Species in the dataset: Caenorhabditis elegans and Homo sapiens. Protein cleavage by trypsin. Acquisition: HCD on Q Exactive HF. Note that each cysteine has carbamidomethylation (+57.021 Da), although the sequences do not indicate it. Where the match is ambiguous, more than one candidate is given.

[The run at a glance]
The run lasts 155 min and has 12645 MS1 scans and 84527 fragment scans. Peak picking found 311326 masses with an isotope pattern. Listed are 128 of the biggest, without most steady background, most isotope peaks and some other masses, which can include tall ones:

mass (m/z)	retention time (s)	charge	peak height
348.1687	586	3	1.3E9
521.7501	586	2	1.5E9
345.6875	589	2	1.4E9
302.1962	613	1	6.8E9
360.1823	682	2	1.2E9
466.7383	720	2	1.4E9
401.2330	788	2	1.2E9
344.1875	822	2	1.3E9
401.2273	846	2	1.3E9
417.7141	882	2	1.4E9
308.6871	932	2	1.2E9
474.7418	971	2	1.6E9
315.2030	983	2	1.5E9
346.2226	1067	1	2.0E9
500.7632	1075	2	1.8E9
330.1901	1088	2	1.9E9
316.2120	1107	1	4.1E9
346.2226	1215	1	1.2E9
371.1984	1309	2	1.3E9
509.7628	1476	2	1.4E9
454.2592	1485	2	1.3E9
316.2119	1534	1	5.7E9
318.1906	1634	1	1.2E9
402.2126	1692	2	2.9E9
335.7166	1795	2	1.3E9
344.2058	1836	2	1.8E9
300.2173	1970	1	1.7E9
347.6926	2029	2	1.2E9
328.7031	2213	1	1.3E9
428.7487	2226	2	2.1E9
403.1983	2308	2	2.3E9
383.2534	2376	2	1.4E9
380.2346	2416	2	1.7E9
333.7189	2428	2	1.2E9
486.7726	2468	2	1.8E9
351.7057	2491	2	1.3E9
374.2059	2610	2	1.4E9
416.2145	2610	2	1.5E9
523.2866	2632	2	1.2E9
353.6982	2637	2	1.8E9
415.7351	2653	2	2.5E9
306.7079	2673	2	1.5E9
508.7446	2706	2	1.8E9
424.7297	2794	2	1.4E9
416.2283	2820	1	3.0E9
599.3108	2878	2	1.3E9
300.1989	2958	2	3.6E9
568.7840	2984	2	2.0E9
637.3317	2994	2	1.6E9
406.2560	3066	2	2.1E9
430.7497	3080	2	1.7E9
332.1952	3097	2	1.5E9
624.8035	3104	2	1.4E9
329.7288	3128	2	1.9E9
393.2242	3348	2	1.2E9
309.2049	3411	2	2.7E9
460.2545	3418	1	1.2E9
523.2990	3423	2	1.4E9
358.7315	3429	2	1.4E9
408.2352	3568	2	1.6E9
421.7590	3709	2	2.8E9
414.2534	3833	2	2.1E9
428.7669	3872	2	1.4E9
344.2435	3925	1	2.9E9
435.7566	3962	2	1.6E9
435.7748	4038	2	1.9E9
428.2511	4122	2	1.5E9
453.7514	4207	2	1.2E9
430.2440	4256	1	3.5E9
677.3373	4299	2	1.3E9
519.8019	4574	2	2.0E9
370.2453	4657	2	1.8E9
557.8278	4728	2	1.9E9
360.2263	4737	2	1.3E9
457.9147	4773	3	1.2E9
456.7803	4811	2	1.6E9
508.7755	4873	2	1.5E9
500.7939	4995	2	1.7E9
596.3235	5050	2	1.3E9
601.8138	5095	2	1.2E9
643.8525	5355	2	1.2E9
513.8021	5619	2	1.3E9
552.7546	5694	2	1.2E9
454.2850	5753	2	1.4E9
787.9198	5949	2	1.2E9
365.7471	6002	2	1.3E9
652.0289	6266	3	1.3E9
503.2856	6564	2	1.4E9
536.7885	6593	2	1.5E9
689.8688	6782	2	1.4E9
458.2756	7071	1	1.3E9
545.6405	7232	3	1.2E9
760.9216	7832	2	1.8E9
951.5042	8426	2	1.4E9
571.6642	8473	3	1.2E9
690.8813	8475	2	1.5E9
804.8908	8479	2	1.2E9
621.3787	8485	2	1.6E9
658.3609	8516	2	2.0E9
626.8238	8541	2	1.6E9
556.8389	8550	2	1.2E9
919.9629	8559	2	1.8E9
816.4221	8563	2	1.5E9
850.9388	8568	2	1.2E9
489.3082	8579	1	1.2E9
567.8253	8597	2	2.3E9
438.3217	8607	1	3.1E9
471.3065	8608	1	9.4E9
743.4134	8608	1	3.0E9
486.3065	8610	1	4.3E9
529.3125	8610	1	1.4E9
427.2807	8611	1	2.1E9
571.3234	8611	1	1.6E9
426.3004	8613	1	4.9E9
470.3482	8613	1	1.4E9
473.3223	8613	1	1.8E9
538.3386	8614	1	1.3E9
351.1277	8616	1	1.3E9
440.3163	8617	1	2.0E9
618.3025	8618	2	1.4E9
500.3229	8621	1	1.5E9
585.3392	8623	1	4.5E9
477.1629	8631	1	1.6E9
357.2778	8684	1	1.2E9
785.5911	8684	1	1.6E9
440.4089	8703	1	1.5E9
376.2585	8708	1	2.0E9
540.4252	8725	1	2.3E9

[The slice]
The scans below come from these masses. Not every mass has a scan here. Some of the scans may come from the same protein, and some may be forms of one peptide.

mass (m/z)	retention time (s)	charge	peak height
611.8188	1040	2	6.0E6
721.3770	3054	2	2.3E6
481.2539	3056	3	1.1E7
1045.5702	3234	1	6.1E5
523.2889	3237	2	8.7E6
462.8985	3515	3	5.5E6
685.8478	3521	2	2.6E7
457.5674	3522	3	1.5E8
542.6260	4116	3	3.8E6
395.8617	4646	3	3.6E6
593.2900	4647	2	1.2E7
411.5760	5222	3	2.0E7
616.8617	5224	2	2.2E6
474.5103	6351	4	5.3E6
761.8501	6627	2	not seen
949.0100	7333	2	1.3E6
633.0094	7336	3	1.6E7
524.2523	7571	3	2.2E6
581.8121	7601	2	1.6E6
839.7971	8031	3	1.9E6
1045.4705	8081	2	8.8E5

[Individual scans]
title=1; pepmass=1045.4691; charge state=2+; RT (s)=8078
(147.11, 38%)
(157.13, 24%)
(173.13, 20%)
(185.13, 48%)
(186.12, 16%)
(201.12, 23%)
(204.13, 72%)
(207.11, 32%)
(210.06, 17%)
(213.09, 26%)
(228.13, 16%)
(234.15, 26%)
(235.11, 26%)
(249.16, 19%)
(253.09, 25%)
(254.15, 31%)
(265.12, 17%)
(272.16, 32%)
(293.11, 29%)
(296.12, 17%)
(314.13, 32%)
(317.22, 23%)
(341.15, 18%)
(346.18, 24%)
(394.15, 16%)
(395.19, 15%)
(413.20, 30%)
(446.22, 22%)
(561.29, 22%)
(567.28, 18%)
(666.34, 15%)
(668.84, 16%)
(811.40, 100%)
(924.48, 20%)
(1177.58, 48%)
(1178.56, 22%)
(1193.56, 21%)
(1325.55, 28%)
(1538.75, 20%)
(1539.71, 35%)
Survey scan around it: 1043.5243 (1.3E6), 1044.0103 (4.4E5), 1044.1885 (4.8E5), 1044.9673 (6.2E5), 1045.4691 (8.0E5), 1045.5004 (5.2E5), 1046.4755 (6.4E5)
Call: LASFMDVDDEHYDSFIGK picked at isotope +1
Reliability: strong, 90%
Protein: Eukaryotic translation initiation factor 3 subunit L (eif-3.L, Q95QW0)
Ions assigned: 147.11: y1, 157.13: a2, 185.13: b2, 186.12: y2-18, 204.13: y2, 254.15: b3-18, 272.16: b3, 317.22: y3, 811.40: y7-18

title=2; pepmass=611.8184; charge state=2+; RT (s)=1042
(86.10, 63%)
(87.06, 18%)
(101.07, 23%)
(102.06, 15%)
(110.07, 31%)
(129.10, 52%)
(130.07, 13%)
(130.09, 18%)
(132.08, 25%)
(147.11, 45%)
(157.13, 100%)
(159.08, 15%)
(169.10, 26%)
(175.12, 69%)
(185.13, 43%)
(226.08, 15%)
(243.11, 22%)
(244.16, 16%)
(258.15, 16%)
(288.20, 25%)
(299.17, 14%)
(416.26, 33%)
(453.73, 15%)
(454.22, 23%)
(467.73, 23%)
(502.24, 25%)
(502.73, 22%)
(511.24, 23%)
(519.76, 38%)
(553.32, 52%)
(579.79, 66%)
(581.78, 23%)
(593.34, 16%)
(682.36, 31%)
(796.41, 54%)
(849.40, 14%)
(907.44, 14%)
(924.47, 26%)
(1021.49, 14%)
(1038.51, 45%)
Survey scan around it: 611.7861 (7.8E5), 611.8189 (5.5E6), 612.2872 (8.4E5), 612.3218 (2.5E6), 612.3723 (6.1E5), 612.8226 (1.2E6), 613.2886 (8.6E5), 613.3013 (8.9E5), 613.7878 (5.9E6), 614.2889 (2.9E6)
Call: ALNQNEHQIR
Reliability: very strong, 99%
Protein: Gamma-glutamyltranspeptidase 1 (C53D5.5, Q9N5V4)
Ions assigned: 86.10: imm L/I, 87.06: imm N, 101.07: imm Q, 102.06: imm E, 110.07: imm H, 157.13: a2, 175.12: y1, 185.13: b2, 243.11: internal NQ, 288.20: y2, 299.17: b3, 416.26: y3, 453.73: y7-18^2+, 454.22: y7-17^2+, 511.24: y8-17^2+, 519.76: y8^2+, 553.32: y4, 682.36: y5, 796.41: y6, 907.44: y7-17, 924.47: y7, 1021.49: y8-17, 1038.51: y8

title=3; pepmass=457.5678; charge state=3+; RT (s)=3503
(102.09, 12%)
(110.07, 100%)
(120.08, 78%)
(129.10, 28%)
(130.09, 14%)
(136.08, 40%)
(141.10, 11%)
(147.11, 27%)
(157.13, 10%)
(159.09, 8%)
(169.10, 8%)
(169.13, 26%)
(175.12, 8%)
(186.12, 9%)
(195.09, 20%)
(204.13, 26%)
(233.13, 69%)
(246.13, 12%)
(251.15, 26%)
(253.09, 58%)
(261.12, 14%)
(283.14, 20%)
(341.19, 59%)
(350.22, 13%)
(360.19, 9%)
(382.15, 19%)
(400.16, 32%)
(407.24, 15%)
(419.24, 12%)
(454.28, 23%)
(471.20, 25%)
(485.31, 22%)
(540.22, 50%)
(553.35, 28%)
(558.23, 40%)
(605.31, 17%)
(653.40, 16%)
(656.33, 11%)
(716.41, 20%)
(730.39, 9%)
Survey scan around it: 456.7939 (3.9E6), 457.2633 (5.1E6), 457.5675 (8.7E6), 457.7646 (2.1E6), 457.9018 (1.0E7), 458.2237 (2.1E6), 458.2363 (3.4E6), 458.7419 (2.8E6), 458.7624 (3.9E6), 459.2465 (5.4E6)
Call: HDFASPYVLHGK
Reliability: very strong, 99%
Protein: MICOS complex subunit Mic10 (F54A3.5, Q9N4K0)
Ions assigned: 110.07: imm H, 120.08: imm F, 129.10: y1-18, 130.09: y1-17, 136.08: imm Y, 147.11: y1, 186.12: y2-18, 195.09: internal HG, 204.13: y2, 251.15: internal LH, 253.09: b2, 261.12: internal PY, 341.19: y3, 350.22: internal VLH, 360.19: internal PYV, 382.15: b3-18, 400.16: b3, 407.24: y7^2+, 454.28: y4, 471.20: b4, 540.22: b5-18, 553.35: y5, 558.23: b5, 716.41: y6

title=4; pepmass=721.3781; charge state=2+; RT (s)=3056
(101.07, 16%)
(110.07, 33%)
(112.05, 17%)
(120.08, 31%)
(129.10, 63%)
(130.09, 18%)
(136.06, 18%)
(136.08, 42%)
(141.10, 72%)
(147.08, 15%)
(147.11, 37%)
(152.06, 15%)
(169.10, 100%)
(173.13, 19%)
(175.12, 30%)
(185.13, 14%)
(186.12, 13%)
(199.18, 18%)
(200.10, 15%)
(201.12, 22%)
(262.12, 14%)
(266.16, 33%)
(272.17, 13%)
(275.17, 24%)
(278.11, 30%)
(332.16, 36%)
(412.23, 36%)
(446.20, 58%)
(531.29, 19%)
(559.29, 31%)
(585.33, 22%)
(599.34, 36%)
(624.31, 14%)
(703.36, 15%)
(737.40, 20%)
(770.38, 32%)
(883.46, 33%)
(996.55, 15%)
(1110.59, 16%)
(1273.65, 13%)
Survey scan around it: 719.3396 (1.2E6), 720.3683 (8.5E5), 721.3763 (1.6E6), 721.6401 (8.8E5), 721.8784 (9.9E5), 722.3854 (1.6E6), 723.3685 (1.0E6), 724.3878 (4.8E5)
Call: PAYNIITEQHKQ
Reliability: very strong, 99%
Protein: MICOS complex subunit Mic10 (F54A3.5, Q9N4K0)
Ions assigned: 101.07: imm Q, 110.07: imm H, 136.08: imm Y, 141.10: a2, 147.08: y1, 169.10: b2, 266.16: internal HK, 275.17: y2, 278.11: internal YN, 332.16: b3, 412.23: y3, 446.20: b4, 531.29: a5, 559.29: b5, 770.38: y6, 883.46: y7, 996.55: y8, 1110.59: y9, 1273.65: y10

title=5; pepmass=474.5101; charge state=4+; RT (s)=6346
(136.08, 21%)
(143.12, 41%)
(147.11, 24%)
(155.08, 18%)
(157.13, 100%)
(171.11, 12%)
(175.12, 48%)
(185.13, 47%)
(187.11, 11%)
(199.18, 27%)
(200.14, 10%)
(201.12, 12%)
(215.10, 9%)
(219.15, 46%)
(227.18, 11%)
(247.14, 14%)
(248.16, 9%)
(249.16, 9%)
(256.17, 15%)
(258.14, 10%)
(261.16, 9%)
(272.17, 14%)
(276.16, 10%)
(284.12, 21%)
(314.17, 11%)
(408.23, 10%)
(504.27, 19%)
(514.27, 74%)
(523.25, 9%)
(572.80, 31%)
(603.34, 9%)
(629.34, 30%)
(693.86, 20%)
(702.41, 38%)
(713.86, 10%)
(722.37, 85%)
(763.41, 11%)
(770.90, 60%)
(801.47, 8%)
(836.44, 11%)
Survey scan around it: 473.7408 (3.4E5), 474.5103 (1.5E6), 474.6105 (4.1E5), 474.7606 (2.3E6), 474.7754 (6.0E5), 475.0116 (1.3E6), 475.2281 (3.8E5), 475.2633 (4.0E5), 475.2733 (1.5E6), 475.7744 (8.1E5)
Call: AIAVPGELHGLRTEFER
Reliability: very strong, 99%
Protein: Gamma-glutamyltranspeptidase 1 (C53D5.5, Q9N5V4)
Ions assigned: 143.12: internal AV-28, 155.08: internal PG, 157.13: a2, 171.11: internal AV, 175.12: y1, 185.13: b2, 256.17: b3, 284.12: internal PGE, 504.27: y8^2+, 514.27: y13^3+, 572.80: y9^2+, 629.34: y10^2+, 693.86: y11^2+, 713.86: y12-17^2+, 722.37: y12^2+, 770.90: y13^2+

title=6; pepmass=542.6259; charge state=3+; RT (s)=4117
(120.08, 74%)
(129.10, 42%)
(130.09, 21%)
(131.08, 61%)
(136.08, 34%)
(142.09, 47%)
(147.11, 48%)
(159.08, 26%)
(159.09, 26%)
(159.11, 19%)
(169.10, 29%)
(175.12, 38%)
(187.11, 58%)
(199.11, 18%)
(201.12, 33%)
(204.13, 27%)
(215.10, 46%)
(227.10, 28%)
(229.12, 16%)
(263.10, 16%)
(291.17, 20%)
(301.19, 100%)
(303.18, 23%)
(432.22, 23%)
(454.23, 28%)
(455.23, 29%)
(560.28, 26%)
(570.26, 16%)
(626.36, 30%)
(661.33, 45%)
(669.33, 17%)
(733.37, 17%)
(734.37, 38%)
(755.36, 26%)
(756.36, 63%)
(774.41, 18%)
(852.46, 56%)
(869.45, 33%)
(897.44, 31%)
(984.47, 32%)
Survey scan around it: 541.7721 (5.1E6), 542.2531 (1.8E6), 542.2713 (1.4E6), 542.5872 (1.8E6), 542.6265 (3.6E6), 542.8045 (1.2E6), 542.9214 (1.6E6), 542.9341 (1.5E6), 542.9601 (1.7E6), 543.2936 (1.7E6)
Call: LNRELPEITQEGAR
Reliability: very strong, 99%
Protein: WD_REPEATS_REGION domain-containing protein (CELE_F46C5.9, G5EFD7)
Ions assigned: 175.12: y1, 303.18: y3, 432.22: y4, 560.28: y5, 626.36: b5, 661.33: y6, 774.41: y7, 852.46: b7

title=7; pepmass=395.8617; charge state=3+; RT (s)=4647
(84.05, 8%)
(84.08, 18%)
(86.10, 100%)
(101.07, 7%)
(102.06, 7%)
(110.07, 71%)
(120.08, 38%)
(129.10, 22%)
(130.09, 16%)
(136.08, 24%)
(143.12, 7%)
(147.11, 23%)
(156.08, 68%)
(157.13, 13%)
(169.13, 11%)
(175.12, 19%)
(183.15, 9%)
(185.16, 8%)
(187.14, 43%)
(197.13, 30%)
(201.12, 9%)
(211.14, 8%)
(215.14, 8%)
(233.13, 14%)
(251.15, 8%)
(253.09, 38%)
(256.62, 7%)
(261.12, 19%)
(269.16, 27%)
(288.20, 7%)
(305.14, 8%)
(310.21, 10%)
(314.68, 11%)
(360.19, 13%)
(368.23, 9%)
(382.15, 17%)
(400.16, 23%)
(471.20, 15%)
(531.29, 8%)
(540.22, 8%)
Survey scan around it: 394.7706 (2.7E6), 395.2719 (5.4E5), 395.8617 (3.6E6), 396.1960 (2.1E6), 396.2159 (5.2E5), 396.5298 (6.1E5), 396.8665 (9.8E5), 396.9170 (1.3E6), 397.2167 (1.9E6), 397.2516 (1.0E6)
Relative to scan 3, this peptide measures about 185.12 Da lighter. Shared peaks include that scan's b2, b3 and b4. Moved by the same mass, divided by the ion's charge: that scan's y3 to 156.08 (y1 here), y4 to 269.16 (y2 here), y5 to 368.23 (y3 here), y6 to 531.29 (y4 here), y7^2+ to 314.68 (y5^2+ here).
Call: HDFASPYVLH
Reliability: very strong, 99%
Protein: MICOS complex subunit Mic10 (F54A3.5, Q9N4K0)
Ions assigned: 86.10: imm L/I, 110.07: imm H, 120.08: imm F, 136.08: imm Y, 156.08: y1, 233.13: internal PY-28, 251.15: y2-18, 253.09: b2, 261.12: internal PY, 269.16: y2, 314.68: y5^2+, 360.19: internal PYV, 368.23: y3, 382.15: b3-18, 400.16: b3, 471.20: b4, 531.29: y4, 540.22: b5-18

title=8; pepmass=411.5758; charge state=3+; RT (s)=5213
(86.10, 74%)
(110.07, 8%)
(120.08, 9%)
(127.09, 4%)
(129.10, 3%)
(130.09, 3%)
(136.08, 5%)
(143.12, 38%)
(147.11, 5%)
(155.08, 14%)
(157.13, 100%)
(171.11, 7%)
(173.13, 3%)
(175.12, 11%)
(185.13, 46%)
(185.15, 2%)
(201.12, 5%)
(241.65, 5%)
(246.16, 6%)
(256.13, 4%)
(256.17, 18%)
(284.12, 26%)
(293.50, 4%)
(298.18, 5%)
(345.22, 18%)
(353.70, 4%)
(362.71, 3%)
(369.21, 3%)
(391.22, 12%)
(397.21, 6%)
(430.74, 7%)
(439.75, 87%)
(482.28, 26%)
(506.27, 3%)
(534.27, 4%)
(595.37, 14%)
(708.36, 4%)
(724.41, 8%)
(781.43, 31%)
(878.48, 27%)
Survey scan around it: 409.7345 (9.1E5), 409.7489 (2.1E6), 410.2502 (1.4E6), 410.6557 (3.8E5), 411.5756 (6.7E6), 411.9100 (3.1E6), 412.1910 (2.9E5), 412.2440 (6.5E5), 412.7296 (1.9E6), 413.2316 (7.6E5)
Relative to scan 5, this peptide measures about 662.31 Da lighter. Recurring here: scan 5's b2, b3 and y1. Shifted by that mass, divided by the ion's charge: that scan's y9^2+ to 241.65 (y4^2+ here), y10^2+ to 298.18 (y5^2+ here), y11^2+ to 362.71 (y6^2+ here), y12^2+ to 391.22 (y7^2+ here), y13^2+ to 439.75 (y8^2+ here).
Call: AIAVPGELHGLR
Reliability: very strong, 99%
Protein: Gamma-glutamyltranspeptidase 1 (C53D5.5, Q9N5V4)
Ions assigned: 86.10: imm L/I, 110.07: imm H, 127.09: internal PG-28, 143.12: internal AV-28, 155.08: internal PG, 157.13: a2, 171.11: internal AV, 175.12: y1, 185.13: b2, 241.65: y4^2+, 256.17: b3, 284.12: internal PGE, 298.18: y5^2+, 345.22: y3, 353.70: y6-18^2+, 362.71: y6^2+, 391.22: y7^2+, 397.21: internal PGEL, 430.74: y8-18^2+, 439.75: y8^2+, 482.28: y4, 534.27: internal PGELH, 595.37: y5, 724.41: y6, 781.43: y7, 878.48: y8

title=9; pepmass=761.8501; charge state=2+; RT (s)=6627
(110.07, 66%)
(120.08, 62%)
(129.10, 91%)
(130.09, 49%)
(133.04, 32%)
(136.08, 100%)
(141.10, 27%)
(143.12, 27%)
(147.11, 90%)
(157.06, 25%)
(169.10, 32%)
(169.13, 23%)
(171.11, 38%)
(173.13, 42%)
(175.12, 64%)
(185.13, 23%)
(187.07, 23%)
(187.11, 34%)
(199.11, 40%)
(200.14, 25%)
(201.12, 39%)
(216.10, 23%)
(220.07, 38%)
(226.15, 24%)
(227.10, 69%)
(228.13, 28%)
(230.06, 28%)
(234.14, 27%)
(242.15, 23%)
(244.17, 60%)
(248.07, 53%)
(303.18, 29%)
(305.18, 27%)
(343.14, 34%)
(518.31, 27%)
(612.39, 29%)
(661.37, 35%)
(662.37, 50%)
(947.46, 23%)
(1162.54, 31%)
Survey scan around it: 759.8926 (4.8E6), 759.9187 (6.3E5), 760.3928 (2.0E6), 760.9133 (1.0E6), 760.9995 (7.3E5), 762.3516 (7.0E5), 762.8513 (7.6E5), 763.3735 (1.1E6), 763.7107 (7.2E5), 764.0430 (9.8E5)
Call: CSINDALENDFPK
Reliability: strong, 90%
Protein: CaDmium Responsive (cdr-2, G5ECX9)
Ions assigned: 120.08: imm F, 129.10: y1-18, 130.09: y1-17, 133.04: a1, 147.11: y1, 220.07: a2, 226.15: y2-18, 230.06: b2-18, 244.17: y2, 248.07: b2, 343.14: b3-18, 1162.54: y10

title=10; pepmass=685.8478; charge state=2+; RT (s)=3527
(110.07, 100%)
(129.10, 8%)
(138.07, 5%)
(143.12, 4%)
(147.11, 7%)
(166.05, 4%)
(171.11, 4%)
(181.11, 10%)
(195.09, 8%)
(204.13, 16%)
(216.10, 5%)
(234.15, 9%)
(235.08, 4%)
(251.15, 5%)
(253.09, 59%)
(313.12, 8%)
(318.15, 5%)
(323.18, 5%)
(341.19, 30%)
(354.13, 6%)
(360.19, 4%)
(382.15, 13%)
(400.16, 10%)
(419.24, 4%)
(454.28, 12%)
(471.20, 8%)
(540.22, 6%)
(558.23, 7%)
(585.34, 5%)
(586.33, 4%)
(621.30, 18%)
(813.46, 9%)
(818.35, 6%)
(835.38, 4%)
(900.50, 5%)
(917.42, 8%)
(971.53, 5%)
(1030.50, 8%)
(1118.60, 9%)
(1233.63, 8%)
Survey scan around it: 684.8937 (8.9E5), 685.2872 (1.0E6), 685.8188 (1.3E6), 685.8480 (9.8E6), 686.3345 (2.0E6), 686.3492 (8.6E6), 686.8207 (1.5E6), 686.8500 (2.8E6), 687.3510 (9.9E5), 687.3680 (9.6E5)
The same neutral mass as scan 3, in a different charge state and at about the same time. The peaks in common include that scan's b2, b3, b4, b5, y1, y2, y3 and y4.
Call: HDFASPYVLHGK
Reliability: very strong, 99%
Protein: MICOS complex subunit Mic10 (F54A3.5, Q9N4K0)
Ions assigned: 110.07: imm H, 129.10: y1-18, 147.11: y1, 195.09: internal HG, 204.13: y2, 235.08: b2-18, 251.15: internal LH, 253.09: b2, 323.18: y3-18, 341.19: y3, 360.19: internal PYV, 382.15: b3-18, 400.16: b3, 454.28: y4, 471.20: b4, 540.22: b5-18, 558.23: b5, 813.46: y7, 818.35: b7, 900.50: y8, 917.42: b8, 971.53: y9, 1030.50: b9, 1118.60: y10, 1233.63: y11

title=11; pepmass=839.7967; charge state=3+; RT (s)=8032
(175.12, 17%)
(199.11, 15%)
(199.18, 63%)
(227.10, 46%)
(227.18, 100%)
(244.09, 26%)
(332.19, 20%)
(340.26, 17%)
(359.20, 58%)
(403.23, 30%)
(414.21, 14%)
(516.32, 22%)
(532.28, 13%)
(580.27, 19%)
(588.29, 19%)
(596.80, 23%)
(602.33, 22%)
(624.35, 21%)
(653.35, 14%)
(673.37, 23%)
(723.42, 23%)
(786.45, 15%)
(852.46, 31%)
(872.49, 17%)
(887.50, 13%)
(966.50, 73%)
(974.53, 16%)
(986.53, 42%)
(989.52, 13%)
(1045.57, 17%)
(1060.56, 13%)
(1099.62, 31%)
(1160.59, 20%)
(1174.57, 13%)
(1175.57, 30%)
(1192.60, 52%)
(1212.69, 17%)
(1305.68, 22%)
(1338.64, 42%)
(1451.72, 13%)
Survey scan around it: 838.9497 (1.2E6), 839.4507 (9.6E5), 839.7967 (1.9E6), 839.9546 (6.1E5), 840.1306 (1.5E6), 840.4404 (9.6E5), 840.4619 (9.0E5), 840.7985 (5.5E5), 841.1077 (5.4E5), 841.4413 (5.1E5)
Call: REQPIVENPEIIINEQVIAGQK
Reliability: very strong, 99%
Protein: alpha-1,2-Mannosidase (mans-3, Q22120)
Ions assigned: 199.11: internal PE-28, 199.18: internal II-28, 227.10: internal PE, 227.18: internal II, 244.09: internal EN, 332.19: y3, 340.26: internal III, 403.23: y4, 414.21: b3, 516.32: y5, 532.28: b9^2+, 588.29: b10-17^2+, 596.80: b10^2+, 624.35: b5, 653.35: b11^2+, 723.42: b6, 852.46: b7, 872.49: y8, 966.50: b8, 986.53: y9, 1099.62: y10, 1175.57: b10-17, 1192.60: b10, 1212.69: y11, 1305.68: b11

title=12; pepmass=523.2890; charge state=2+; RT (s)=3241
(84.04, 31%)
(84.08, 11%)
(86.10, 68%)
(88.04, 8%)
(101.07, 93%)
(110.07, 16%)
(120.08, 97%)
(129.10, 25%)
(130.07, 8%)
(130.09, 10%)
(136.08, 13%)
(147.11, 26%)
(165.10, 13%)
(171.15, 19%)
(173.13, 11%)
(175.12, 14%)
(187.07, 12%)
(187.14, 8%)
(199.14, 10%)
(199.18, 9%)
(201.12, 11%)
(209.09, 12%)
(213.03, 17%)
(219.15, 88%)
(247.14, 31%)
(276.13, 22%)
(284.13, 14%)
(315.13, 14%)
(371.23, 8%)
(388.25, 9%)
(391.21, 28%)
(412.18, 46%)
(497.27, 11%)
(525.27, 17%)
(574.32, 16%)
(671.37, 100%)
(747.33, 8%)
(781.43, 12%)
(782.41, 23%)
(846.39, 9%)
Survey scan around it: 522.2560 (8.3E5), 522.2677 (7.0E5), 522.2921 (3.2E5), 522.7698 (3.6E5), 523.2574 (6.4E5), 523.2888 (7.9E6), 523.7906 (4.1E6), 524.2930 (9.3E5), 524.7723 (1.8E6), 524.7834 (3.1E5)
Call: VFQPGEQIK
Reliability: very strong, 99%
Protein: Gamma-glutamyltranspeptidase 1 (C53D5.5, Q9N5V4)
Ions assigned: 84.04: imm E-18, 84.08: imm K-17, 86.10: imm L/I, 101.07: imm Q, 120.08: imm F, 129.10: y1-18, 130.09: y1-17, 147.11: y1, 187.07: internal GE, 219.15: a2, 247.14: b2, 276.13: internal FQ, 284.13: internal PGE, 315.13: internal GEQ, 371.23: y3-17, 388.25: y3, 391.21: y7-18^2+, 412.18: internal QPGE, 525.27: internal PGEQI, 574.32: y5, 671.37: y6, 781.43: y7-18, 782.41: y7-17

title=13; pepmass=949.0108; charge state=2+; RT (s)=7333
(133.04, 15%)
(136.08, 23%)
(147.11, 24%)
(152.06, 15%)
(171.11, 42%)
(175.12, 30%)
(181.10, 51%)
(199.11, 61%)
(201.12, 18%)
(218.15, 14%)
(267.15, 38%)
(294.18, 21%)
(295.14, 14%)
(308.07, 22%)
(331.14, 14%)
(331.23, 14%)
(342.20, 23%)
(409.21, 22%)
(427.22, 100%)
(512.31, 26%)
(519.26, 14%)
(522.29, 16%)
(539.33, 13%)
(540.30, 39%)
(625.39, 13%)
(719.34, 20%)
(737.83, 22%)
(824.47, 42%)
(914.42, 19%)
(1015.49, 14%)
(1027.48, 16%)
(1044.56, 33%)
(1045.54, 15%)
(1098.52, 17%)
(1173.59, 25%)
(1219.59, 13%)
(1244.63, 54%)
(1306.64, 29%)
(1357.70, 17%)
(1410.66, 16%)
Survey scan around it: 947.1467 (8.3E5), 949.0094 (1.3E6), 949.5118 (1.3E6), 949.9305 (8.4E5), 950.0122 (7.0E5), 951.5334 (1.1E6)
Call: PTIDLLAEGYPTSHALAK
Reliability: very strong, 99%
Protein: Gamma-glutamyltranspeptidase 1 (C53D5.5, Q9N5V4)
Ions assigned: 136.08: imm Y, 147.11: y1, 171.11: a2, 181.10: b2-18, 199.11: b2, 201.12: y2-17, 218.15: y2, 294.18: b3-18, 331.23: y3, 342.20: internal IDL, 409.21: b4-18, 427.22: b4, 512.31: a5, 522.29: b5-18, 539.33: y5, 540.30: b5, 824.47: y8, 1173.59: y11, 1244.63: y12, 1357.70: y13

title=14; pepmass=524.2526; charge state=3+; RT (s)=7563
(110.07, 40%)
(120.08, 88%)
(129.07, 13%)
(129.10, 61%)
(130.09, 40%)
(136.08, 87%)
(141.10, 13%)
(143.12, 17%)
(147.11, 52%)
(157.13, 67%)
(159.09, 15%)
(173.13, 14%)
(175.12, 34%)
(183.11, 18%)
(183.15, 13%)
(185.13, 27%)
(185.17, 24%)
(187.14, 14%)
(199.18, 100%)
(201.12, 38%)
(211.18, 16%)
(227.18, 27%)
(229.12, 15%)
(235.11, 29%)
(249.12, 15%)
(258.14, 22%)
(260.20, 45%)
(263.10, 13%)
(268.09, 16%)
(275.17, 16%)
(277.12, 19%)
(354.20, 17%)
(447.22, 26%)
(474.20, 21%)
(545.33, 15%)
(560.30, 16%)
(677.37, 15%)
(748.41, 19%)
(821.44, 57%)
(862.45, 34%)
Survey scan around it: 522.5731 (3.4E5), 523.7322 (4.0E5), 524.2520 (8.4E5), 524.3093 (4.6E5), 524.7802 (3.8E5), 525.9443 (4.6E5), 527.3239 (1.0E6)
Call: DFQTIQDYLGDQK
Reliability: strong, 90%
Protein: CaDmium Responsive (cdr-2, G5ECX9)
Ions assigned: 120.08: imm F, 129.10: y1-18, 130.09: y1-17, 136.08: imm Y, 147.11: y1, 235.11: a2, 258.14: y2-17, 263.10: b2, 275.17: y2, 447.22: y4, 474.20: b4-18, 560.30: y5

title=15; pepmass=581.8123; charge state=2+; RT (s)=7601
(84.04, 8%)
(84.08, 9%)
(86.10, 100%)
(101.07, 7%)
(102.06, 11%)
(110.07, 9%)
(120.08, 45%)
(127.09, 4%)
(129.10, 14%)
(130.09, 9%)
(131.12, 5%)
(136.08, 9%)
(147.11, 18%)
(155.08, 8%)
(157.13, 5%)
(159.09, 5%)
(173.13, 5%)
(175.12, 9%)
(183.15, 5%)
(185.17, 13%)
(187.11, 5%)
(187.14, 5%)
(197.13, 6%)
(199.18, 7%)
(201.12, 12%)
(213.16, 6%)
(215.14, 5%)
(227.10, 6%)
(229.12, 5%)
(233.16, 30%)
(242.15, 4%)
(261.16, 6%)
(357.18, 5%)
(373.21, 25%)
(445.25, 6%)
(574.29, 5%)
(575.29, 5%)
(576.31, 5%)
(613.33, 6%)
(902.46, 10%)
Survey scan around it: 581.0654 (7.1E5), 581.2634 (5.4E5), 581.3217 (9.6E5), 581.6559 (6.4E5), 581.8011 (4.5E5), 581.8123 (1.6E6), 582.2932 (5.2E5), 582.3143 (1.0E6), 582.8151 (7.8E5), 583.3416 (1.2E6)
Call: FIGPLFDPEK
Reliability: strong, 90%
Protein: Probable ubiquitin carboxyl-terminal hydrolase K02C4.3 (K02C4.3, Q09931)
Ions assigned: 84.04: imm E-18, 84.08: imm K-17, 86.10: imm L/I, 102.06: imm E, 120.08: imm F, 127.09: internal GP-28, 129.10: y1-18, 130.09: y1-17, 147.11: y1, 155.08: internal GP, 227.10: internal PE, 233.16: a2, 261.16: b2, 373.21: y3, 902.46: y8

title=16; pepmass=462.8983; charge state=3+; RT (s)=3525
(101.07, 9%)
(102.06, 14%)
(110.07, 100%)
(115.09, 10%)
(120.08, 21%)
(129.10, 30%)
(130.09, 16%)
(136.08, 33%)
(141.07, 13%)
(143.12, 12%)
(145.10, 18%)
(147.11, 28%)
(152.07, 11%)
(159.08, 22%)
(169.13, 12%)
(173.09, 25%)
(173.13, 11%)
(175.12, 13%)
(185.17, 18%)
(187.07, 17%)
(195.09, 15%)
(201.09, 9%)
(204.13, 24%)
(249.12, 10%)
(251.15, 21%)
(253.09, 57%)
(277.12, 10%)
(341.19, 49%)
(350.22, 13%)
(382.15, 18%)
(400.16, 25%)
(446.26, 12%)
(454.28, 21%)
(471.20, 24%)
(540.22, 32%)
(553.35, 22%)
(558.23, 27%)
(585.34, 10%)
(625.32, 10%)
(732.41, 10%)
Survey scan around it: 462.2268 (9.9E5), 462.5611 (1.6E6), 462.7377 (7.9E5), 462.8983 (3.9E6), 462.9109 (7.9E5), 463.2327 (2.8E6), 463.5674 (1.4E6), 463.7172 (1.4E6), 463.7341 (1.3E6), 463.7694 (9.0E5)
Compared with scan 3, this peptide measures about 15.99 Da heavier. Recurring here: scan 3's b3, b4, b5, y1, y2, y3, y4 and y5.
Call: HDFASP[Oxidation]YVLHGK
Reliability: weak, 55%
Protein: MICOS complex subunit Mic10 (F54A3.5, Q9N4K0), if the peptide is right
Ions assigned: 110.07: imm H, 120.08: imm F, 129.10: y1-18, 130.09: y1-17, 136.08: imm Y, 141.07: internal AS-18, 147.11: y1, 159.08: internal AS, 173.09: internal SP[Oxidation]-28, 195.09: internal HG, 201.09: internal SP[Oxidation], 204.13: y2, 249.12: internal P[Oxidation]Y-28, 251.15: internal LH, 253.09: b2, 277.12: internal P[Oxidation]Y, 341.19: y3, 350.22: internal VLH, 382.15: b3-18, 400.16: b3, 454.28: y4, 471.20: b4, 540.22: b5-18, 553.35: y5, 558.23: b5

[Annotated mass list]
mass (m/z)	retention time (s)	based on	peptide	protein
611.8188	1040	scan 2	ALNQNEHQIR	C53D5.5
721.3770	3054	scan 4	PAYNIITEQHKQ	F54A3.5
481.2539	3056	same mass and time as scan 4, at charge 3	PAYNIITEQHKQ	F54A3.5
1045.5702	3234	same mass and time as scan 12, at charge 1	VFQPGEQIK	C53D5.5
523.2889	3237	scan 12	VFQPGEQIK	C53D5.5
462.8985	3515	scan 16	HDFASP[Oxidation]YVLHGK (uncertain)	F54A3.5, if the peptide is right
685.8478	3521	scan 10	HDFASPYVLHGK	F54A3.5
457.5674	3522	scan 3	HDFASPYVLHGK	F54A3.5
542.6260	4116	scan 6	LNRELPEITQEGAR	WD_REPEATS_REGION domain-containing protein (G5EFD7)
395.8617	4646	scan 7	HDFASPYVLH	F54A3.5
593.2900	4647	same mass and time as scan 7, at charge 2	HDFASPYVLH	F54A3.5
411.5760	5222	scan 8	AIAVPGELHGLR	C53D5.5
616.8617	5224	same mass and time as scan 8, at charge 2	AIAVPGELHGLR	C53D5.5
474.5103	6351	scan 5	AIAVPGELHGLRTEFER	C53D5.5
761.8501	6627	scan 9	CSINDALENDFPK	cdr-2
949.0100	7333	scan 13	PTIDLLAEGYPTSHALAK	C53D5.5
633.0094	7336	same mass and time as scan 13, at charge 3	PTIDLLAEGYPTSHALAK	C53D5.5
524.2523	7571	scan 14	DFQTIQDYLGDQK	cdr-2
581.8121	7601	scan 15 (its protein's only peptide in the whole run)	FIGPLFDPEK	K02C4.3 (rests on one peptide)
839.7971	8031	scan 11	REQPIVENPEIIINEQVIAGQK	mans-3
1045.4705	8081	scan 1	LASFMDVDDEHYDSFIGK picked at isotope +1	eif-3.L

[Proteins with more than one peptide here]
- Scans 2, 5, 8, 12 and 13: 5 peptides of Gamma-glutamyltranspeptidase 1 (C53D5.5, Q9N5V4). These scans cover residues 195-211, 225-252 and 268-276 of its 642 residues.
- Scans 3, 4, 7 and 10: 3 peptides of MICOS complex subunit Mic10 (F54A3.5, Q9N4K0). These scans cover residues 71-82 and 94-105 of its 105 residues. Scan 16 may belong here too.
- Scans 9 and 14: 2 peptides of CaDmium Responsive (cdr-2, G5ECX9). These scans cover residues 208-220 and 247-259 of its 278 residues.